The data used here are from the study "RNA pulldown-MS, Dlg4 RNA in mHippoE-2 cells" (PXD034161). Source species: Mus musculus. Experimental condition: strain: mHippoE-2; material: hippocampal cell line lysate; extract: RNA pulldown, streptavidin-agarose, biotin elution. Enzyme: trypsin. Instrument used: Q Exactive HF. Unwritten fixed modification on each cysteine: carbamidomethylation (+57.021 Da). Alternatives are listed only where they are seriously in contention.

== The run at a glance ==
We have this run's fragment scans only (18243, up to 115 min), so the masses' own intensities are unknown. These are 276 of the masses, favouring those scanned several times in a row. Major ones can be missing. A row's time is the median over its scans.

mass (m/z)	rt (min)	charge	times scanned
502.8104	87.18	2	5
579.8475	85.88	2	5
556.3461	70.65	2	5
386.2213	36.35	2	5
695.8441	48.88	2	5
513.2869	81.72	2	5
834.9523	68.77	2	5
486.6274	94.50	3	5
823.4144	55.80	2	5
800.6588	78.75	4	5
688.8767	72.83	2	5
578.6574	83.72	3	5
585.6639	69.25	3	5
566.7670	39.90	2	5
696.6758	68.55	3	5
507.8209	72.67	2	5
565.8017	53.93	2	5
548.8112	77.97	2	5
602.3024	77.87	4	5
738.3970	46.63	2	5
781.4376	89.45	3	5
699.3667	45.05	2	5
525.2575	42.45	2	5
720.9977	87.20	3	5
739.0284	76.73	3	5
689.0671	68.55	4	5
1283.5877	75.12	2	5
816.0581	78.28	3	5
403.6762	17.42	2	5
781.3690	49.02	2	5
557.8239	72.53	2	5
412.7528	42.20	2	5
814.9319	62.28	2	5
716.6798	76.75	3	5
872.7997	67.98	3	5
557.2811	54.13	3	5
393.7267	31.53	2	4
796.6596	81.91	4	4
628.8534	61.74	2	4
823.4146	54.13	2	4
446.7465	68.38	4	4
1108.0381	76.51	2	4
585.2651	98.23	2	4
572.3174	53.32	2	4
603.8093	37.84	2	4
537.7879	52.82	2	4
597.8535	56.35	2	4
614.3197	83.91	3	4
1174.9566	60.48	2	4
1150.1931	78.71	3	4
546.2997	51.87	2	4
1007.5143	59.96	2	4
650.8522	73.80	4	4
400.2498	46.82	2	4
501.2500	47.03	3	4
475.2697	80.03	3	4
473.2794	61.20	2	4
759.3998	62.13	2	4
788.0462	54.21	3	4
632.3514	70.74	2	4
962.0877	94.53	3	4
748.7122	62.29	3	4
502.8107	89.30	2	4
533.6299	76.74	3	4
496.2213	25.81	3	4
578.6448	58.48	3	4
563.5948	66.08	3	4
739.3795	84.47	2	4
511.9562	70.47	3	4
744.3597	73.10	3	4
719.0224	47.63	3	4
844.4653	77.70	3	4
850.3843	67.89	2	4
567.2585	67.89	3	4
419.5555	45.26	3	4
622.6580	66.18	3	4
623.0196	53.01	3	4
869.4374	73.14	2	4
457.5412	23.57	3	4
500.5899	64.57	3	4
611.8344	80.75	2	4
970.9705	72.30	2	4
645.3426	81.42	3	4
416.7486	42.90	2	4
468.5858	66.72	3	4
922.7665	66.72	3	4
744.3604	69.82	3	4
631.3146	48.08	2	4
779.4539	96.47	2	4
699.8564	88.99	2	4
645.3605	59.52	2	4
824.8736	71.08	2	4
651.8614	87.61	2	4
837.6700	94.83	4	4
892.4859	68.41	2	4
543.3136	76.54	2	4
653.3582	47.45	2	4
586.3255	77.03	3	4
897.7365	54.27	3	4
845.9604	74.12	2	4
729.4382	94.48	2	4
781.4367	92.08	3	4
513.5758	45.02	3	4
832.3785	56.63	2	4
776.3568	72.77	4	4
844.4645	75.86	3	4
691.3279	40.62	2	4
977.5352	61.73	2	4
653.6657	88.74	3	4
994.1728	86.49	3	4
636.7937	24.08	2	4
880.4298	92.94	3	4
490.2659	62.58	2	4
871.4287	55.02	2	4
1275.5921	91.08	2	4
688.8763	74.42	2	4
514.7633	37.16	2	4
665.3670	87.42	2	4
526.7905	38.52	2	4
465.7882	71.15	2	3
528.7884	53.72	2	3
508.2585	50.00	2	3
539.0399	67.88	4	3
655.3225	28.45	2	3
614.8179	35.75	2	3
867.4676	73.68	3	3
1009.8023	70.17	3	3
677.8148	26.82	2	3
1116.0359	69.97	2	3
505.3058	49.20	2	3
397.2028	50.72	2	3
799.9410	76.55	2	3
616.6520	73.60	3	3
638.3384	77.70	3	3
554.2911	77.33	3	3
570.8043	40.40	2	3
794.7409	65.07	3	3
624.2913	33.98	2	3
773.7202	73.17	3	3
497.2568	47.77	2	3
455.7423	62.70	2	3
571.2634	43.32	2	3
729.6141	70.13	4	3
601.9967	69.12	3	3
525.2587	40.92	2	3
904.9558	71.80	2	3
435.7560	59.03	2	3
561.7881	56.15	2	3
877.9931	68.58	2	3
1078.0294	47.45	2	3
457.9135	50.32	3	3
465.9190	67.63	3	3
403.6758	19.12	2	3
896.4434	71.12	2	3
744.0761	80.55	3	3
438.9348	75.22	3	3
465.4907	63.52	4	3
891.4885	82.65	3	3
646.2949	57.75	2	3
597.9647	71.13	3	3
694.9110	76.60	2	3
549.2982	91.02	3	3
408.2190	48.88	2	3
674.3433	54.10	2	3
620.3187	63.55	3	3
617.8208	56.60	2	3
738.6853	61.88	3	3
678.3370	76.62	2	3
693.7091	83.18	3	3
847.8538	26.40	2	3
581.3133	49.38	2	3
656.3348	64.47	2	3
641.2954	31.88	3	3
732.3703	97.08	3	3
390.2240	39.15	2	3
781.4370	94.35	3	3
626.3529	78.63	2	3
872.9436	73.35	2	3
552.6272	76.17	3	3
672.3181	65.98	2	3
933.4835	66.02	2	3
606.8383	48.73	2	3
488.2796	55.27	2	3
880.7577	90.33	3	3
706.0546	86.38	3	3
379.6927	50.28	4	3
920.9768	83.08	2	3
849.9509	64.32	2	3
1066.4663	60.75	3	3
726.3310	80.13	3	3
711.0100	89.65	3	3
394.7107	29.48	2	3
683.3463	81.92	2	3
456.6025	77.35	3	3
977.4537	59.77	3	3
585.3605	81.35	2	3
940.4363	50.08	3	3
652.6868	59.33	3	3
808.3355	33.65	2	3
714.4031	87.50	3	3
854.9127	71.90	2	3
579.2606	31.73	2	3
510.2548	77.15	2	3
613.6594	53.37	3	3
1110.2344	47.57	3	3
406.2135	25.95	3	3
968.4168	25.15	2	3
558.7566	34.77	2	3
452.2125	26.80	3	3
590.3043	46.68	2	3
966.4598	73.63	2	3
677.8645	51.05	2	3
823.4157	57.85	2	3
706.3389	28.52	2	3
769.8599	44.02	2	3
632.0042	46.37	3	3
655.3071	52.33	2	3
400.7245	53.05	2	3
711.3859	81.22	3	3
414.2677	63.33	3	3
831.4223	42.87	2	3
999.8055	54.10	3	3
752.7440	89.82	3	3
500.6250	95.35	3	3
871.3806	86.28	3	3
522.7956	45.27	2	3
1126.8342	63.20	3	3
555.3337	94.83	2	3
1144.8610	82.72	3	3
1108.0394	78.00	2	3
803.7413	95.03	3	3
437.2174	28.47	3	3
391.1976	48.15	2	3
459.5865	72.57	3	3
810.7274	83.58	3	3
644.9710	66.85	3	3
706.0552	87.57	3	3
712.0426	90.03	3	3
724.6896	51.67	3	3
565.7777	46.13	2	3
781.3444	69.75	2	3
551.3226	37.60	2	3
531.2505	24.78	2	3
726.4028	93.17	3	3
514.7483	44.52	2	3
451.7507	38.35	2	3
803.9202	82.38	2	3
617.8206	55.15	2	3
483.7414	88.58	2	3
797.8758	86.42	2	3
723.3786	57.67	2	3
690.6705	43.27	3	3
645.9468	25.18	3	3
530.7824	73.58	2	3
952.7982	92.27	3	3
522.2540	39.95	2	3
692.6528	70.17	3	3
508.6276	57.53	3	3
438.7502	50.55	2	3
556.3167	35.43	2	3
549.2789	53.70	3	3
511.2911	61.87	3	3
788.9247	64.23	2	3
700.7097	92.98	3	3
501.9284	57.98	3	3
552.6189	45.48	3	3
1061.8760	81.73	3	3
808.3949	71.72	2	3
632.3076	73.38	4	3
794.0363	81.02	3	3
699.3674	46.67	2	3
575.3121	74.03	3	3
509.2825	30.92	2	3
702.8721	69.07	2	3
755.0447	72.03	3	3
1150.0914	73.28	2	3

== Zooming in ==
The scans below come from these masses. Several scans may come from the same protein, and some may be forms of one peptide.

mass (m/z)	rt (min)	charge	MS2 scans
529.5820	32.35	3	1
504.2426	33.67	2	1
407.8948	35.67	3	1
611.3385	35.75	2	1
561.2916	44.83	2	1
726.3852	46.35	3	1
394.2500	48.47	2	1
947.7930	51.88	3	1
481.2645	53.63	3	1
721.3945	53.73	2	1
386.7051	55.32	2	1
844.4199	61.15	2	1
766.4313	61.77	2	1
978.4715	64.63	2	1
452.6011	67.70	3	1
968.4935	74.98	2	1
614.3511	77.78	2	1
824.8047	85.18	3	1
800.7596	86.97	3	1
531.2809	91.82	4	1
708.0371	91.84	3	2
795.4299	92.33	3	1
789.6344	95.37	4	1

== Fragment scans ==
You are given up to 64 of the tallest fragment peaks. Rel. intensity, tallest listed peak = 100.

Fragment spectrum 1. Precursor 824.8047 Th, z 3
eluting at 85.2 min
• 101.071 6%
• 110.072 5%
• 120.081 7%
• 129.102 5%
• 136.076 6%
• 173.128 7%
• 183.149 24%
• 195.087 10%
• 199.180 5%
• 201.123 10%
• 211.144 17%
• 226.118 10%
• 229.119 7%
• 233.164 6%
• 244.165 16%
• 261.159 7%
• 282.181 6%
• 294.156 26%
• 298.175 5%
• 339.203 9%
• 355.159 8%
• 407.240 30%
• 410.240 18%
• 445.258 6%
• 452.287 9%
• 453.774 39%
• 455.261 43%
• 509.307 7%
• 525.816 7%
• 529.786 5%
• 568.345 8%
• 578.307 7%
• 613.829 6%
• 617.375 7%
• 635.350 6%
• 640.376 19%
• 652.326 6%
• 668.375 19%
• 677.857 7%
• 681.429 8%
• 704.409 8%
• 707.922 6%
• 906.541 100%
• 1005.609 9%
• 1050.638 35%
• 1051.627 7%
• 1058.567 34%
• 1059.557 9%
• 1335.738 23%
Ions assigned: 244.165 = y2 | 455.261 = y4 | 568.345 = y5 | 681.429 = y6 | 906.541 = y8 | 453.774 = y8++ | 1005.609 = y9 | 707.922 = y13++ | 195.087 = b2 | 294.156 = b3 | 407.240 = b4 | 617.375 = b6 | 704.409 = b7 | 1058.567 = b11 | 529.786 = b11++ | 578.307 = b12++ | 129.102 = y1-H2O | 445.258 = y8-NH3++ | 173.128 = int IS-CO | 183.149 = int LP-CO | 201.123 = int IS | 211.144 = int LP | 226.118 = int PQ | 282.181 = int PLA | 298.175 = int PIS | 339.203 = int PQL | 355.159 = int PAGE | 410.240 = int PLAQ | 452.287 = int PQLL | 509.307 = int PLAQV | 101.071 = imm. Q | 110.072 = imm. H
Hits:
  GHVLPISPAGEPLAQVPQLLPNPK | high
Protein: Coiled-coil domain-containing protein 181 (Ccdc181, Q80ZU5)

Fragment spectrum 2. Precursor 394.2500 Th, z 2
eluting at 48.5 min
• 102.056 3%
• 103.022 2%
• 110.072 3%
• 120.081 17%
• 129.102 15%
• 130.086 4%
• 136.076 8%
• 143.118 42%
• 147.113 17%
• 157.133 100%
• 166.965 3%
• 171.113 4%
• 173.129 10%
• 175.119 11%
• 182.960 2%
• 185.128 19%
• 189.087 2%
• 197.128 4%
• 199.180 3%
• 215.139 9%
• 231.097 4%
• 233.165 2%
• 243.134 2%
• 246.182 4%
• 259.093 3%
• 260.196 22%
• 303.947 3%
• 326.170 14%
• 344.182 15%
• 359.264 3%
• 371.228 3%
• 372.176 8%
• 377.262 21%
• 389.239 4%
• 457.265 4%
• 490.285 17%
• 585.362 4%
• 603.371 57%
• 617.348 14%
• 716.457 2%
Ions assigned: 147.113 = y1 | 260.196 = y2 | 389.239 = y3 | 490.285 = y4 | 603.371 = y5 | 716.457 = y6 | 185.128 = b2 | 129.102 = y1-H2O | 130.086 = y1-NH3 | 371.228 = y3-H2O | 585.362 = y5-H2O | 157.133 = a2 | 197.128 = int LT-H2O | 215.139 = int LT | 231.097 = int TE | 243.134 = int EL | 326.170 = int LTE-H2O | 344.182 = int LTE | 457.265 = int ILTE | 102.056 = imm. E
Hits:
  AILTELK | high
Protein: Protein WWC2 (Wwc2, Q6NXJ0)

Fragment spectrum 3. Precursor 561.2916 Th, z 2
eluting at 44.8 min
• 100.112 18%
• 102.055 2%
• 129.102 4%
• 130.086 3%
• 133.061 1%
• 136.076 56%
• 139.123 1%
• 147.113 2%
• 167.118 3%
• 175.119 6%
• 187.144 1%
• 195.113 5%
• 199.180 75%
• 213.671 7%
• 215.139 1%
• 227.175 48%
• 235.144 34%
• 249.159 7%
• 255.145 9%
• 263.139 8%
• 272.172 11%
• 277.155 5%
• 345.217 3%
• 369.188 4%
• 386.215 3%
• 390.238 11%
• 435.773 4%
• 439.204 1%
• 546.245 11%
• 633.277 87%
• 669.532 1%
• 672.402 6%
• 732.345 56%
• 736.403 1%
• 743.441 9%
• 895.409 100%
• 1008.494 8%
Ions assigned: 175.119 = y1 | 272.172 = y2 | 386.215 = y3 | 546.245 = y4 | 633.277 = y5 | 732.345 = y6 | 895.409 = y7 | 1008.494 = y8 | 227.175 = b2 | 390.238 = b3 | 255.145 = y2-NH3 | 369.188 = y3-NH3 | 439.204 = y7-H2O++ | 199.180 = a2 | 235.144 = int YV-CO | 249.159 = int LY-CO | 263.139 = int YV | 277.155 = int LY | 136.076 = imm. Y
Hits:
  LLYVSCNPR | high
Protein: tRNA (uracil-5-)-methyltransferase homolog A (Trmt2a, Q8BNV1)

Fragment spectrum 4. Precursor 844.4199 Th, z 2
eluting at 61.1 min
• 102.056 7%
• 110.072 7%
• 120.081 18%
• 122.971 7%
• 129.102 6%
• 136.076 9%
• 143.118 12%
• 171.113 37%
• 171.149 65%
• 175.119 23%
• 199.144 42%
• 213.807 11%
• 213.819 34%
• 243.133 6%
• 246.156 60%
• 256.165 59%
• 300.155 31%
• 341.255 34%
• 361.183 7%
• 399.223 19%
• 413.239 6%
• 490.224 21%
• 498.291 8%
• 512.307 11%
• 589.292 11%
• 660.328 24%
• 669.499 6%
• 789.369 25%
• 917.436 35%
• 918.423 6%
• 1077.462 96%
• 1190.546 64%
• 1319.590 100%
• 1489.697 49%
Ions assigned: 175.119 = y1 | 246.156 = y2 | 361.183 = y3 | 490.224 = y4 | 589.292 = y5 | 660.328 = y6 | 789.369 = y7 | 917.436 = y8 | 1077.462 = y9 | 1190.546 = y10 | 1319.590 = y11 | 1489.697 = y13 | 199.144 = b2 | 256.165 = b3 | 498.291 = b5 | 171.149 = a2 | 143.118 = int GI-CO | 171.113 = int GI | 243.133 = int IE | 300.155 = int GIE | 399.223 = int VGIE | 413.239 = int GIEL | 102.056 = imm. E
Hits:
  VVGIELCQEAVEDAR | high
Protein: tRNA (uracil-5-)-methyltransferase homolog A (Trmt2a, Q8BNV1)

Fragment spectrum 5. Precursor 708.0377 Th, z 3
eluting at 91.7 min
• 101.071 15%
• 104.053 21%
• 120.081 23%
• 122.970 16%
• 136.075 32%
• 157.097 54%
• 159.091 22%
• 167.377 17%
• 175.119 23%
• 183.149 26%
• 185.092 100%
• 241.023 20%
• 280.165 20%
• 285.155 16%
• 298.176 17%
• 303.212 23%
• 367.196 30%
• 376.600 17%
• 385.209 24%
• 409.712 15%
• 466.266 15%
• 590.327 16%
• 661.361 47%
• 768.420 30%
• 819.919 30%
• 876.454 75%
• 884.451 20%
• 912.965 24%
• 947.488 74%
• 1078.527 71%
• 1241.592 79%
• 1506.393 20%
Ions assigned: 175.119 = y1 | 303.212 = y2 | 590.327 = y5 | 661.361 = y6 | 876.454 = y8 | 947.488 = y9 | 1078.527 = y10 | 1241.592 = y11 | 819.919 = y16++ | 912.965 = y18++ | 185.092 = b2 | 298.176 = b3 | 385.209 = b4 | 768.420 = b9 | 280.165 = b3-H2O | 367.196 = b4-H2O | 466.266 = b5-H2O | 157.097 = a2 | 285.155 = int AAAA | 101.071 = imm. Q | 104.053 = imm. M | 136.075 = imm. Y
Hits:
  SPISVAAAAIYMASQASAEKR | high
Protein: Transcription initiation factor IIB (Gtf2b, P62915)

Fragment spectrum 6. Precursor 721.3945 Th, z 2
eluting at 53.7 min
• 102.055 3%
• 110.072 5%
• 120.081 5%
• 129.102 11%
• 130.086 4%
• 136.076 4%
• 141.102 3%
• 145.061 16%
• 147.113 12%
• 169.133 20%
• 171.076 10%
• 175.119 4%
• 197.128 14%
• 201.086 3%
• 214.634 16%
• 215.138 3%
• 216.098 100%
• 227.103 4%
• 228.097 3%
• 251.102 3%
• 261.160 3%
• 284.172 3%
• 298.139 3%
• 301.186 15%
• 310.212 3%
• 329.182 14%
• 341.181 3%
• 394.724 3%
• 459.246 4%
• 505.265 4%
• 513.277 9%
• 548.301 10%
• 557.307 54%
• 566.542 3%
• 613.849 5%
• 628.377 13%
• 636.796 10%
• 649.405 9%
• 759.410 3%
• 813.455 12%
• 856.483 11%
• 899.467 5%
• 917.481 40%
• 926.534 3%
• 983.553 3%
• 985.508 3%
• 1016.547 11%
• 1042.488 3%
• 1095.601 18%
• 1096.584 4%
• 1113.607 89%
Ions assigned: 147.113 = y1 | 284.172 = y2 | 513.277 = y4 | 759.410 = y6 | 917.481 = y8 | 459.246 = y8++ | 1016.547 = y9 | 1113.607 = y10 | 557.307 = y10++ | 613.849 = y11++ | 145.061 = b2 | 216.098 = b3 | 329.182 = b4 | 129.102 = y1-H2O | 130.086 = y1-NH3 | 899.467 = y8-H2O | 1095.601 = y10-H2O | 1096.584 = y10-NH3 | 548.301 = y10-H2O++ | 301.186 = a4 | 169.133 = int PV-CO | 197.128 = int PV | 310.212 = int LPV | 110.072 = imm. H | 120.081 = imm. F
Hits:
  SGALPVGTFVQTHK | high
Protein: Transcription elongation factor A N-terminal and central domain-containing protein 2 (Tceanc2, Q8R2M0)

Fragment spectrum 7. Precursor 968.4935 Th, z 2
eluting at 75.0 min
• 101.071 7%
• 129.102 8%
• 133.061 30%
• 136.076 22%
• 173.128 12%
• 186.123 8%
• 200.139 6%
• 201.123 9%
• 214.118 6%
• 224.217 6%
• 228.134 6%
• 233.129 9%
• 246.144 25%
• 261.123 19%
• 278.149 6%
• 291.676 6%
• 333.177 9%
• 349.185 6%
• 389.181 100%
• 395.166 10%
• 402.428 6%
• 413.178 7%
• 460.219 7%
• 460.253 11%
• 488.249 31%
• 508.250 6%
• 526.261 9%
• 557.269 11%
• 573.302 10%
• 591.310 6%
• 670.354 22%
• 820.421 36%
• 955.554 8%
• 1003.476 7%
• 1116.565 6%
Ions assigned: 261.123 = b2 | 389.181 = b3 | 460.219 = b4 | 557.269 = b5 | 670.354 = b6 | 129.102 = y1-H2O | 233.129 = a2 | 101.071 = imm. Q | 136.076 = imm. Y
Hits:
  YPQAPIVMGYTSVGPEVK | fairly high
Protein: Aldehyde oxidase 1 (Aox1, O54754)

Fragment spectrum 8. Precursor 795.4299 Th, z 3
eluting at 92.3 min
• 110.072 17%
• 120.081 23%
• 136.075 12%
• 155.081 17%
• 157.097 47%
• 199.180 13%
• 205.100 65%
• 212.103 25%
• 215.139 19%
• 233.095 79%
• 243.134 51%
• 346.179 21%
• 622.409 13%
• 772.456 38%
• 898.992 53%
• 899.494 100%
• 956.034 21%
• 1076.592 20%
Ions assigned: 772.456 = y7 | 898.992 = y16++ | 1076.592 = y19++ | 233.095 = b2 | 346.179 = b3 | 205.100 = a2 | 215.139 = int LE-CO | 243.134 = int LE | 899.494 = y16++ isotope
Hits:
  TMLELPDQTKENLVAALQELK | low
Protein: Transcription elongation factor A N-terminal and central domain-containing protein 2 (Tceanc2, Q8R2M0), if the peptide is right

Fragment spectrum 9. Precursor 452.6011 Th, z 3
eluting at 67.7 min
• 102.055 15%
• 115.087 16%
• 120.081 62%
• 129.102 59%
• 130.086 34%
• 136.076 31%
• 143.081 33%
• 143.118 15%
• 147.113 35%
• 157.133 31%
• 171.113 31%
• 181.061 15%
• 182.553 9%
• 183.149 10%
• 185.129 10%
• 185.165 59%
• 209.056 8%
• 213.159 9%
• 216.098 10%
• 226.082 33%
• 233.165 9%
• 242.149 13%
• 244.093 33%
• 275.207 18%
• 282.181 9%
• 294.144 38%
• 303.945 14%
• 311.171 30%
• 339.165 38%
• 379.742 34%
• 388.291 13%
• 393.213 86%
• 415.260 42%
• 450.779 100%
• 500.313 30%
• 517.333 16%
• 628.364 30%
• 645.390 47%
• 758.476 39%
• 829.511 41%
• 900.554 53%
Ions assigned: 147.113 = y1 | 275.207 = y2 | 388.291 = y3 | 517.333 = y4 | 645.390 = y5 | 758.476 = y6 | 379.742 = y6++ | 829.511 = y7 | 415.260 = y7++ | 900.554 = y8 | 450.779 = y8++ | 500.313 = y9++ | 244.093 = b2 | 129.102 = y1-H2O | 130.086 = y1-NH3 | 628.364 = y5-NH3 | 226.082 = b2-H2O | 339.165 = b3-H2O | 102.055 = a1 | 216.098 = a2 | 115.087 = int AA-CO | 143.081 = int AA | 143.118 = int VA-CO | 157.133 = int AL-CO | 171.113 = int VA | 185.129 = int AL | 185.165 = int LV-CO | 213.159 = int LV | 242.149 = int LQ
Hits:
  ENLVAALQELKK | high
Protein: Transcription elongation factor A N-terminal and central domain-containing protein 2 (Tceanc2, Q8R2M0)

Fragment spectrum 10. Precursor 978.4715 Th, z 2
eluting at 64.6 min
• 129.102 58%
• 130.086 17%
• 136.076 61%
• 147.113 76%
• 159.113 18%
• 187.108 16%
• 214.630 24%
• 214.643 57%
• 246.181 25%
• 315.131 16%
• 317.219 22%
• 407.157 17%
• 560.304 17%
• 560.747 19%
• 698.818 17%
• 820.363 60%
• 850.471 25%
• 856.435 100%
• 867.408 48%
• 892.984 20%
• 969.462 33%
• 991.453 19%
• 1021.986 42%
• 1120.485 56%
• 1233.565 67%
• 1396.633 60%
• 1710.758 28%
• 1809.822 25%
Ions assigned: 147.113 = y1 | 246.181 = y2 | 317.219 = y3 | 560.304 = y5 | 856.435 = y14++ | 991.453 = b8 | 1120.485 = b9 | 560.747 = b9++ | 1233.565 = b10 | 1396.633 = b11 | 698.818 = b11++ | 820.363 = b13++ | 1710.758 = b14 | 1809.822 = b15 | 129.102 = y1-H2O | 130.086 = y1-NH3 | 969.462 = precursor-H2O++ | 315.131 = int NEA | 407.157 = int YNE | 136.076 = imm. Y
Hits:
  EDTNRFDLELYNEAVK | high
Protein: Replication protein A 14 kDa subunit (Rpa3, Q9CQ71)

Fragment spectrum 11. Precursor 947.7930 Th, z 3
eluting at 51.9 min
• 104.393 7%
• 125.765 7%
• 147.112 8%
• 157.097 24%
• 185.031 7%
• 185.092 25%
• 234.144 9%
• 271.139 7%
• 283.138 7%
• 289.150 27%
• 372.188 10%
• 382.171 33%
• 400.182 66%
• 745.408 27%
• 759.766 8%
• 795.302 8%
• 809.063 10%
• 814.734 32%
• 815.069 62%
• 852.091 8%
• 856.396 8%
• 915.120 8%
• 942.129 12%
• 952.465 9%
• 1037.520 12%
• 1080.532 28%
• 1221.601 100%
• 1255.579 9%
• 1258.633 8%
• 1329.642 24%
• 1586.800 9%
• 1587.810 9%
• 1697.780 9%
Ions assigned: 147.112 = y1 | 234.144 = y2 | 745.408 = y7 | 1258.633 = y12 | 1586.800 = y16 | 1080.532 = y22++ | 1221.601 = y25++ | 185.092 = b2 | 400.182 = b4 | 1255.579 = b13 | 382.171 = b4-H2O | 157.097 = a2 | 372.188 = a4 | 283.138 = int QPG | 1587.810 = y16 isotope
Hits:
  SPSQPGQSGLCGVGVTASSHTTPLTEASK | fairly high
Protein: Protein WWC2 (Wwc2, Q6NXJ0)

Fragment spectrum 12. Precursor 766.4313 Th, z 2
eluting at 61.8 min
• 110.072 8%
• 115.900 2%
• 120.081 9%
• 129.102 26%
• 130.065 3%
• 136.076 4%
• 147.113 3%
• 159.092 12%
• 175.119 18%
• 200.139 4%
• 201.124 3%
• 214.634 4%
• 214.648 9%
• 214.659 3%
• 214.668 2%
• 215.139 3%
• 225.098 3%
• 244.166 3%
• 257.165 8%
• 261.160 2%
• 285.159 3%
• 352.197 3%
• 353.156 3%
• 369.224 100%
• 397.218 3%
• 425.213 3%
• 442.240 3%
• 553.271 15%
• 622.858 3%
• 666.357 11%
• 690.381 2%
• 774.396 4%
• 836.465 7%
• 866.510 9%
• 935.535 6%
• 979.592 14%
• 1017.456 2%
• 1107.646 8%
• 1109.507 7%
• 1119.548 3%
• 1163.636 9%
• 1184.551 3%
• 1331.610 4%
Ions assigned: 175.119 = y1 | 369.224 = y3 | 866.510 = y8 | 979.592 = y9 | 1107.646 = y10 | 622.858 = y11++ | 201.124 = b2 | 425.213 = b4 | 553.271 = b5 | 666.357 = b6 | 836.465 = b8 | 935.535 = b9 | 1163.636 = b11 | 352.197 = y3-NH3 | 397.218 = a4 | 225.098 = int SH | 353.156 = int SHQ | 110.072 = imm. H
Hits:
  LSSHQLVAVLDPPR | high
Protein: tRNA (uracil-5-)-methyltransferase homolog A (Trmt2a, Q8BNV1)

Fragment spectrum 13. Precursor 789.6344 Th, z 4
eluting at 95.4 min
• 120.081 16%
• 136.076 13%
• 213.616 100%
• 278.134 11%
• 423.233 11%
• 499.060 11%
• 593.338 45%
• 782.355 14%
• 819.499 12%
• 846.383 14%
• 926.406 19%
Ions assigned: 423.233 = y3 | 593.338 = y5 | 819.499 = y7 | 782.355 = b15++ | 846.383 = b16++ | 926.406 = b17++ | 120.081 = imm. F
Hits:
  TPSQEGLPLEHMAGDQCIQEDLLGLTFR | low
Protein: tRNA (uracil-5-)-methyltransferase homolog A (Trmt2a, Q8BNV1), if the peptide is right

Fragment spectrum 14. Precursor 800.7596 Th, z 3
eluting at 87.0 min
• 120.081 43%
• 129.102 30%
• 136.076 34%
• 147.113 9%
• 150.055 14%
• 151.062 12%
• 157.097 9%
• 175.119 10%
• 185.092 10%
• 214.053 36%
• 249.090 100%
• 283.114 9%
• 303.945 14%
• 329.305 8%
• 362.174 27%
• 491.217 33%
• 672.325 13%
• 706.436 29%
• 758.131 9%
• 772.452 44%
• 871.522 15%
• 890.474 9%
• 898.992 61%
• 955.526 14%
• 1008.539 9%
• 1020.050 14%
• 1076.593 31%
Ions assigned: 147.113 = y1 | 772.452 = y7 | 871.522 = y8 | 898.992 = y16++ | 955.526 = y17++ | 1020.050 = y18++ | 1076.593 = y19++ | 249.090 = b2 | 362.174 = b3 | 491.217 = b4 | 129.102 = y1-H2O | 890.474 = y16-NH3++ | 185.092 = b2-CH4SO
Hits:
  TM(+15.99)LELPDQTKENLVAALQELK | fairly high
Protein: Transcription elongation factor A N-terminal and central domain-containing protein 2 (Tceanc2, Q8R2M0)

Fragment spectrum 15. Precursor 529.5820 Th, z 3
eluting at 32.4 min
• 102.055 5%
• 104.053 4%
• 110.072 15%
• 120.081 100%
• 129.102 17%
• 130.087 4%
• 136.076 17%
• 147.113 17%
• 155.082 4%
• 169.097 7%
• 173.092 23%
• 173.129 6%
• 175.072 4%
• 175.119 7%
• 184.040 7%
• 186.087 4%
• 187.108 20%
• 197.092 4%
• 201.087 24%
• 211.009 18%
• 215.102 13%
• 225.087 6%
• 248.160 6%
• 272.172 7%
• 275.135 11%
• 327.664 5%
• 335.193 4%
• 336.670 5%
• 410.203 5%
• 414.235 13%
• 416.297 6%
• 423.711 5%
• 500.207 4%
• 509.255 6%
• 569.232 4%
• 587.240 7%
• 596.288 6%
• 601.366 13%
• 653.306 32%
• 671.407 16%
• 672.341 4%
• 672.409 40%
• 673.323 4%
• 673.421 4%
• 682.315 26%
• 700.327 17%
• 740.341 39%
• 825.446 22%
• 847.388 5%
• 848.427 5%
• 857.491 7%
Ions assigned: 147.113 = y1 | 248.160 = y2 | 335.193 = y3 | 509.255 = y5 | 596.288 = y6 | 653.306 = y7 | 740.341 = y8 | 175.072 = b2 | 500.207 = b5 | 587.240 = b6 | 700.327 = b7 | 847.388 = b8 | 129.102 = y1-H2O | 130.087 = y1-NH3 | 569.232 = b6-H2O | 682.315 = b7-H2O | 110.072 = imm. H | 120.081 = imm. F
Hits:
  SSSHTSLFSGSSSSTK | high
Protein: Protein WWC2 (Wwc2, Q6NXJ0)

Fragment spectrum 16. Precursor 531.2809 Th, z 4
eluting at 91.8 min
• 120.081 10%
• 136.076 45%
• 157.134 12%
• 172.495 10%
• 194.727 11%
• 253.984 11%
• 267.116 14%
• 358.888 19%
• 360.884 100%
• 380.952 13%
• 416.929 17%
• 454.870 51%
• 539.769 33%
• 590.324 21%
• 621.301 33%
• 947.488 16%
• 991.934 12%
Ions assigned: 590.324 = y5 | 947.488 = y9 | 539.769 = y10++ | 621.301 = y11++ | 136.076 = imm. Y
Hits:
  SPISVAAAAIYMASQASAEKR | low
Protein: Transcription initiation factor IIB (Gtf2b, P62915), if the peptide is right

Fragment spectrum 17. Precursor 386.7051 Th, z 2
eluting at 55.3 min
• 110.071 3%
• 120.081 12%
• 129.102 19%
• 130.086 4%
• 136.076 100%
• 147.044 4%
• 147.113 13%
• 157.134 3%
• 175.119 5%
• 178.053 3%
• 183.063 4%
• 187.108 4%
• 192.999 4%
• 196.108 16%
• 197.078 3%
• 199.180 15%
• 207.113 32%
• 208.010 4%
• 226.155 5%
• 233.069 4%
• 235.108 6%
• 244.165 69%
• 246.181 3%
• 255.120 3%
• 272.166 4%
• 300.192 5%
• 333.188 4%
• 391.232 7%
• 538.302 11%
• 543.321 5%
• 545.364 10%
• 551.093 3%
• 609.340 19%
Ions assigned: 147.113 = y1 | 244.165 = y2 | 129.102 = y1-H2O | 130.086 = y1-NH3 | 226.155 = y2-H2O
Hits:
  KDPGMPK | fairly high
Protein: Probable ATP-dependent RNA helicase DHX34 (Dhx34, Q9DBV3)

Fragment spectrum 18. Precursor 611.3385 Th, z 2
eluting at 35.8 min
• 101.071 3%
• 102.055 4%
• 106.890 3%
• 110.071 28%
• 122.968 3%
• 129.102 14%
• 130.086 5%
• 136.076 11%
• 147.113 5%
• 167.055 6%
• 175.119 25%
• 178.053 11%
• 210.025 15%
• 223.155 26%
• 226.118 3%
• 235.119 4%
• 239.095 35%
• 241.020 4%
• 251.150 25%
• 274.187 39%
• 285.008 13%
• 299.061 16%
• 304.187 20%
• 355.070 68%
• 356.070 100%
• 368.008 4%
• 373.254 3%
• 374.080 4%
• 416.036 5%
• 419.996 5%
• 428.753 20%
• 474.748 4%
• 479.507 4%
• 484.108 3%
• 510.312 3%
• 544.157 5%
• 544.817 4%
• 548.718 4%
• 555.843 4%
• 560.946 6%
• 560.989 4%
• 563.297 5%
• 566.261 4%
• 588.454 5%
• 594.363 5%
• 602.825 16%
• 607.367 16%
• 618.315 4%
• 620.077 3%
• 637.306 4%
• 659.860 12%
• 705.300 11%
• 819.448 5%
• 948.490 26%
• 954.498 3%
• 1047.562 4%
Ions assigned: 175.119 = y1 | 274.187 = y2 | 428.753 = y7++ | 251.150 = b2 | 819.448 = b7 | 948.490 = b8 | 474.748 = b8++ | 1047.562 = b9 | 954.498 = y8-NH3 | 223.155 = a2 | 602.825 = precursor-NH3++ | 102.055 = imm. E | 110.071 = imm. H
Hits:
  HLDRPSIEVR | fairly high
Protein: Transcription elongation factor A N-terminal and central domain-containing protein 2 (Tceanc2, Q8R2M0)

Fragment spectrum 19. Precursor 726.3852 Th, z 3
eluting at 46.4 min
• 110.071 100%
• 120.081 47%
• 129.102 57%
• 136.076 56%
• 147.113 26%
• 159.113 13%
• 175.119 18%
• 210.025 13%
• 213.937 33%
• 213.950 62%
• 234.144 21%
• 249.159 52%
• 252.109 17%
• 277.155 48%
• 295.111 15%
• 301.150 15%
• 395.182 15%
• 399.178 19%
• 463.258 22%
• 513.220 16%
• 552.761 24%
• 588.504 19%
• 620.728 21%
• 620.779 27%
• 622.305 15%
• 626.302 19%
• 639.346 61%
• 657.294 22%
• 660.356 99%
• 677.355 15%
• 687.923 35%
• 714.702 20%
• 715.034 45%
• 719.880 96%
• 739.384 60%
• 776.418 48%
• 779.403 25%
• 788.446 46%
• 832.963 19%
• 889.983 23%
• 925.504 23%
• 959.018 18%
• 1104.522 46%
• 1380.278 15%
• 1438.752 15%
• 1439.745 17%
Ions assigned: 147.113 = y1 | 234.144 = y2 | 660.356 = y6 | 788.446 = y7 | 925.504 = y8 | 463.258 = y8++ | 1438.752 = y13 | 719.880 = y13++ | 776.418 = y14++ | 832.963 = y15++ | 889.983 = y16++ | 639.346 = y17+++ | 677.355 = y18+++ | 399.178 = b3 | 513.220 = b4 | 626.302 = b5 | 739.384 = b6 | 129.102 = y1-H2O | 252.109 = int NH | 110.071 = imm. H | 120.081 = imm. F | 1439.745 = y13 isotope
Hits:
  FNHNLLPSETVHKPELSSK | high
Protein: Tight junction protein 1 (Tjp1, P39447)

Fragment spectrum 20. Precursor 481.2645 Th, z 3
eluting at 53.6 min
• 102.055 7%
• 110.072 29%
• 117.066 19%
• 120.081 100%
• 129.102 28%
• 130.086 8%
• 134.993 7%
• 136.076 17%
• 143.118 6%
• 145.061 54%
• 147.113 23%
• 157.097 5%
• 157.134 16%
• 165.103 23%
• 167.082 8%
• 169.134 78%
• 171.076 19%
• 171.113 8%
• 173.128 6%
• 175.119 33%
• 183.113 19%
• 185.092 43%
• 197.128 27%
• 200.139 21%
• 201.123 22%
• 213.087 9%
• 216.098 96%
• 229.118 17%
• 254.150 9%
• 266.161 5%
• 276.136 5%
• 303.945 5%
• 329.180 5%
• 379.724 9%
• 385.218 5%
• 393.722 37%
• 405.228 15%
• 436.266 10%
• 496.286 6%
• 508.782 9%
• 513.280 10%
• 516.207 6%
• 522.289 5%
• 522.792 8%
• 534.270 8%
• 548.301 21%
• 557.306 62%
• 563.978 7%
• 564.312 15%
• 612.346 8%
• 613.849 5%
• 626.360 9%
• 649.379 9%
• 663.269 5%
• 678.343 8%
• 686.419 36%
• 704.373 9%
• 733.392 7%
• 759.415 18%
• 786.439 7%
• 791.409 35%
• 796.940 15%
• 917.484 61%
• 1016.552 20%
Same neutral mass as scan 6, at another charge and at about the same time. Recurring here: that scan's b4, y1, y4, y6, y8, y9, y10++ and y11++.
Ions assigned: 147.113 = y1 | 385.218 = y3 | 513.280 = y4 | 612.346 = y5 | 759.415 = y6 | 917.484 = y8 | 1016.552 = y9 | 508.782 = y9++ | 557.306 = y10++ | 613.849 = y11++ | 145.061 = b2 | 216.098 = b3 | 329.180 = b4 | 129.102 = y1-H2O | 130.086 = y1-NH3 | 266.161 = y2-H2O | 548.301 = y10-H2O++ | 564.312 = b7-H2O | 117.066 = a2 | 157.097 = int VG | 169.134 = int PV-CO | 197.128 = int PV | 254.150 = int PVG | 110.072 = imm. H | 120.081 = imm. F
Hits:
  SGALPVGTFVQTHK | high
Protein: Transcription elongation factor A N-terminal and central domain-containing protein 2 (Tceanc2, Q8R2M0)

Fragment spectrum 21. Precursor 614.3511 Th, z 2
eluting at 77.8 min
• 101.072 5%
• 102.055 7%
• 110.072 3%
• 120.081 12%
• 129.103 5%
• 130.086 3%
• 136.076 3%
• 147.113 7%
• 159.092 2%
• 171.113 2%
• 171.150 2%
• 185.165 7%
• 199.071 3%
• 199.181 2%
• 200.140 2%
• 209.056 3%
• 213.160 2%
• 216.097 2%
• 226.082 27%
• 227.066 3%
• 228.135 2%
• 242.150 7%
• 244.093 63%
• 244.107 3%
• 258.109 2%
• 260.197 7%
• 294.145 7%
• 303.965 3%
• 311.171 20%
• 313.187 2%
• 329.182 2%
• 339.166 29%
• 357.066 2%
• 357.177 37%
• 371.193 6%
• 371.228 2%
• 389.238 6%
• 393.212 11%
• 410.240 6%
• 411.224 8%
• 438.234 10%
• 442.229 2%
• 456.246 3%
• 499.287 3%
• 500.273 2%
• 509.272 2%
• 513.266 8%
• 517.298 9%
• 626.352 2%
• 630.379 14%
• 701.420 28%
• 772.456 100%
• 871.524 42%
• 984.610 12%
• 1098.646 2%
Compared with scan 9, this peptide measures about 128.09 Da lighter. The peaks in common include that scan's b2 and y1. Moved by the same mass: that scan's y3 to 260.197 (y2 here), y4 to 389.238 (y3 here), y5 to 517.298 (y4 here), y6 to 630.379 (y5 here), y7 to 701.420 (y6 here).
Ions assigned: 147.113 = y1 | 260.197 = y2 | 389.238 = y3 | 517.298 = y4 | 630.379 = y5 | 701.420 = y6 | 772.456 = y7 | 871.524 = y8 | 984.610 = y9 | 1098.646 = y10 | 244.093 = b2 | 357.177 = b3 | 456.246 = b4 | 129.103 = y1-H2O | 130.086 = y1-NH3 | 371.228 = y3-H2O | 499.287 = y4-H2O | 500.273 = y4-NH3 | 226.082 = b2-H2O | 227.066 = b2-NH3 | 339.166 = b3-H2O | 438.234 = b4-H2O | 509.272 = b5-H2O | 102.055 = a1 | 216.097 = a2 | 329.182 = a3 | 171.113 = int VA | 185.165 = int LV-CO | 200.140 = int NL-CO | 213.160 = int LV | 228.135 = int NL | 242.150 = int LQ | 258.109 = int QE | 313.187 = int ALQ | 371.193 = int LQE | 442.229 = int ALQE | 101.072 = imm. Q
Hits:
  ENLVAALQELK | high
Protein: Transcription elongation factor A N-terminal and central domain-containing protein 2 (Tceanc2, Q8R2M0)

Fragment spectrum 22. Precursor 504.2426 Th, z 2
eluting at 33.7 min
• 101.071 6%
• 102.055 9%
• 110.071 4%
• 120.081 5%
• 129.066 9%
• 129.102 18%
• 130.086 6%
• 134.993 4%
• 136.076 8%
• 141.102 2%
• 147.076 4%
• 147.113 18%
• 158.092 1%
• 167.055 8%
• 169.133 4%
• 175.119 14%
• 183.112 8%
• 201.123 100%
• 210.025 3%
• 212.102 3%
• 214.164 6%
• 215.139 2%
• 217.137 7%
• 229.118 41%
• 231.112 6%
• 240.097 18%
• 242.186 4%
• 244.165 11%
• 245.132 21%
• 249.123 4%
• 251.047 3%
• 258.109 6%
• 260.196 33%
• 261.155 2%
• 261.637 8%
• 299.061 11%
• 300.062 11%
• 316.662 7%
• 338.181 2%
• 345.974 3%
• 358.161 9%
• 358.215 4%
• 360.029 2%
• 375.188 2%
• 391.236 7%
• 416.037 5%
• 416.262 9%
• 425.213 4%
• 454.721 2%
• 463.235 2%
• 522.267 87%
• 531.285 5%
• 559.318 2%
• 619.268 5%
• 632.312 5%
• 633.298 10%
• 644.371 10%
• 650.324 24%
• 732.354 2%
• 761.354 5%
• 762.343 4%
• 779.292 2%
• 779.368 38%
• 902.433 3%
Ions assigned: 175.119 = y1 | 338.181 = y2 | 425.213 = y3 | 522.267 = y4 | 261.637 = y4++ | 650.324 = y5 | 779.368 = y6 | 229.118 = b2 | 358.161 = b3 | 158.092 = y1-NH3 | 632.312 = y5-H2O | 633.298 = y5-NH3 | 316.662 = y5-H2O++ | 761.354 = y6-H2O | 762.343 = y6-NH3 | 201.123 = a2 | 240.097 = int EQ-H2O | 258.109 = int EQ | 101.071 = imm. Q | 102.055 = imm. E | 136.076 = imm. Y
Hits:
  DLEQPSYR | high
Protein: Tight junction protein 1 (Tjp1, P39447)

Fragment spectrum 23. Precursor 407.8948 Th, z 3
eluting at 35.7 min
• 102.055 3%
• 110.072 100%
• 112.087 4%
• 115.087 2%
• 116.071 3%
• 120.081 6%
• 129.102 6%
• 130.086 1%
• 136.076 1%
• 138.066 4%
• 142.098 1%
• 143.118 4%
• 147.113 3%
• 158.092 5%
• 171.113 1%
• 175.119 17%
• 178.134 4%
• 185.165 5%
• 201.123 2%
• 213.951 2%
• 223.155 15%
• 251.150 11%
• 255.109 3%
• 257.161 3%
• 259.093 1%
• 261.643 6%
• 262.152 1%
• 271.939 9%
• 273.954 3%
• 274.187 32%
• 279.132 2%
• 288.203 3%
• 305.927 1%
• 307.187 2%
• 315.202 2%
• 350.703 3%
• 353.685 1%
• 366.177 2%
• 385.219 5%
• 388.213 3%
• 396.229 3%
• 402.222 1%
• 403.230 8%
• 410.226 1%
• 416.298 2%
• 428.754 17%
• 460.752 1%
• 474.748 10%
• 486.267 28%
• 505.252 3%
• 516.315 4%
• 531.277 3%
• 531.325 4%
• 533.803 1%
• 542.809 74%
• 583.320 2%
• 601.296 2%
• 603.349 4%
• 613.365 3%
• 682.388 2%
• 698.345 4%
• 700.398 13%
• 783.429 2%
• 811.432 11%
Same neutral mass as scan 18, at another charge and at about the same time. The peaks in common include that scan's b2, b8++, y1, y2 and y7++.
Ions assigned: 175.119 = y1 | 274.187 = y2 | 403.230 = y3 | 516.315 = y4 | 603.349 = y5 | 700.398 = y6 | 350.703 = y6++ | 428.754 = y7++ | 486.267 = y8++ | 542.809 = y9++ | 251.150 = b2 | 366.177 = b3 | 261.643 = b4++ | 353.685 = b6++ | 410.226 = b7++ | 474.748 = b8++ | 158.092 = y1-NH3 | 257.161 = y2-NH3 | 385.219 = y3-H2O | 682.388 = y6-H2O | 533.803 = y9-H2O++ | 505.252 = b4-NH3 | 223.155 = a2 | 402.222 = precursor-NH3+++ | 201.123 = int SI | 102.055 = imm. E | 110.072 = imm. H | 112.087 = imm. R-NH3
Hits:
  HLDRPSIEVR | high
Protein: Transcription elongation factor A N-terminal and central domain-containing protein 2 (Tceanc2, Q8R2M0)

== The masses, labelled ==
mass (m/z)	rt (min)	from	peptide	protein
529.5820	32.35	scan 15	SSSHTSLFSGSSSSTK	Wwc2
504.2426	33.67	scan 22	DLEQPSYR	Tjp1
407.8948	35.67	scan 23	HLDRPSIEVR	Tceanc2
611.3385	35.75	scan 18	HLDRPSIEVR	Tceanc2
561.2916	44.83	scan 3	LLYVSCNPR	Trmt2a
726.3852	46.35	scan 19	FNHNLLPSETVHKPELSSK	Tjp1
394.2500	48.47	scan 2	AILTELK	Wwc2
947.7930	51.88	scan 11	SPSQPGQSGLCGVGVTASSHTTPLTEASK	Wwc2
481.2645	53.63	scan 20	SGALPVGTFVQTHK	Tceanc2
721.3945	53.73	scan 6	SGALPVGTFVQTHK	Tceanc2
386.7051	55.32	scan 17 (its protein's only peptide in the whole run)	KDPGMPK	Dhx34 (rests on one peptide)
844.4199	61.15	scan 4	VVGIELCQEAVEDAR	Trmt2a
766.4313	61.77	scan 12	LSSHQLVAVLDPPR	Trmt2a
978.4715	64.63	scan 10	EDTNRFDLELYNEAVK	Rpa3
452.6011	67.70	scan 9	ENLVAALQELKK	Tceanc2
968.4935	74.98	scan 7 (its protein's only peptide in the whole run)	YPQAPIVMGYTSVGPEVK	Aox1 (rests on one peptide)
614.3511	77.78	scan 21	ENLVAALQELK	Tceanc2
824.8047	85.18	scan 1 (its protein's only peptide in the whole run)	GHVLPISPAGEPLAQVPQLLPNPK	Ccdc181 (rests on one peptide)
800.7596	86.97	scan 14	TM(+15.99)LELPDQTKENLVAALQELK	Tceanc2
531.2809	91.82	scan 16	SPISVAAAAIYMASQASAEKR (uncertain)	Gtf2b, if the peptide is right
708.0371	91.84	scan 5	SPISVAAAAIYMASQASAEKR	Gtf2b
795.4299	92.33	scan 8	TMLELPDQTKENLVAALQELK (uncertain)	Tceanc2, if the peptide is right
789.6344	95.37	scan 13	TPSQEGLPLEHMAGDQCIQEDLLGLTFR (uncertain)	Trmt2a, if the peptide is right

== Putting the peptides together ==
- Scans 2, 11 and 15: 3 peptides of Protein WWC2 (Wwc2, Q6NXJ0). These scans cover residues 143-158, 220-226 and 513-541 of its 1187 residues.
- Scans 3, 4 and 12: 3 peptides of tRNA (uracil-5-)-methyltransferase homolog A (Trmt2a, Q8BNV1). These scans cover residues 447-461, 490-503 and 523-531 of its 613 residues. Scan 13 may belong here too.
- Scans 6, 9, 14, 18, 20, 21 and 23: 5 peptides of Transcription elongation factor A N-terminal and central domain-containing protein 2 (Tceanc2, Q8R2M0). These scans cover residues 46-67, 113-122 and 193-206 of its 207 residues. Scan 8 may belong here too.
- Scans 19 and 22: 2 peptides of Tight junction protein 1 (Tjp1, P39447). These scans cover residues 1053-1060 and 1545-1563 of its 1745 residues.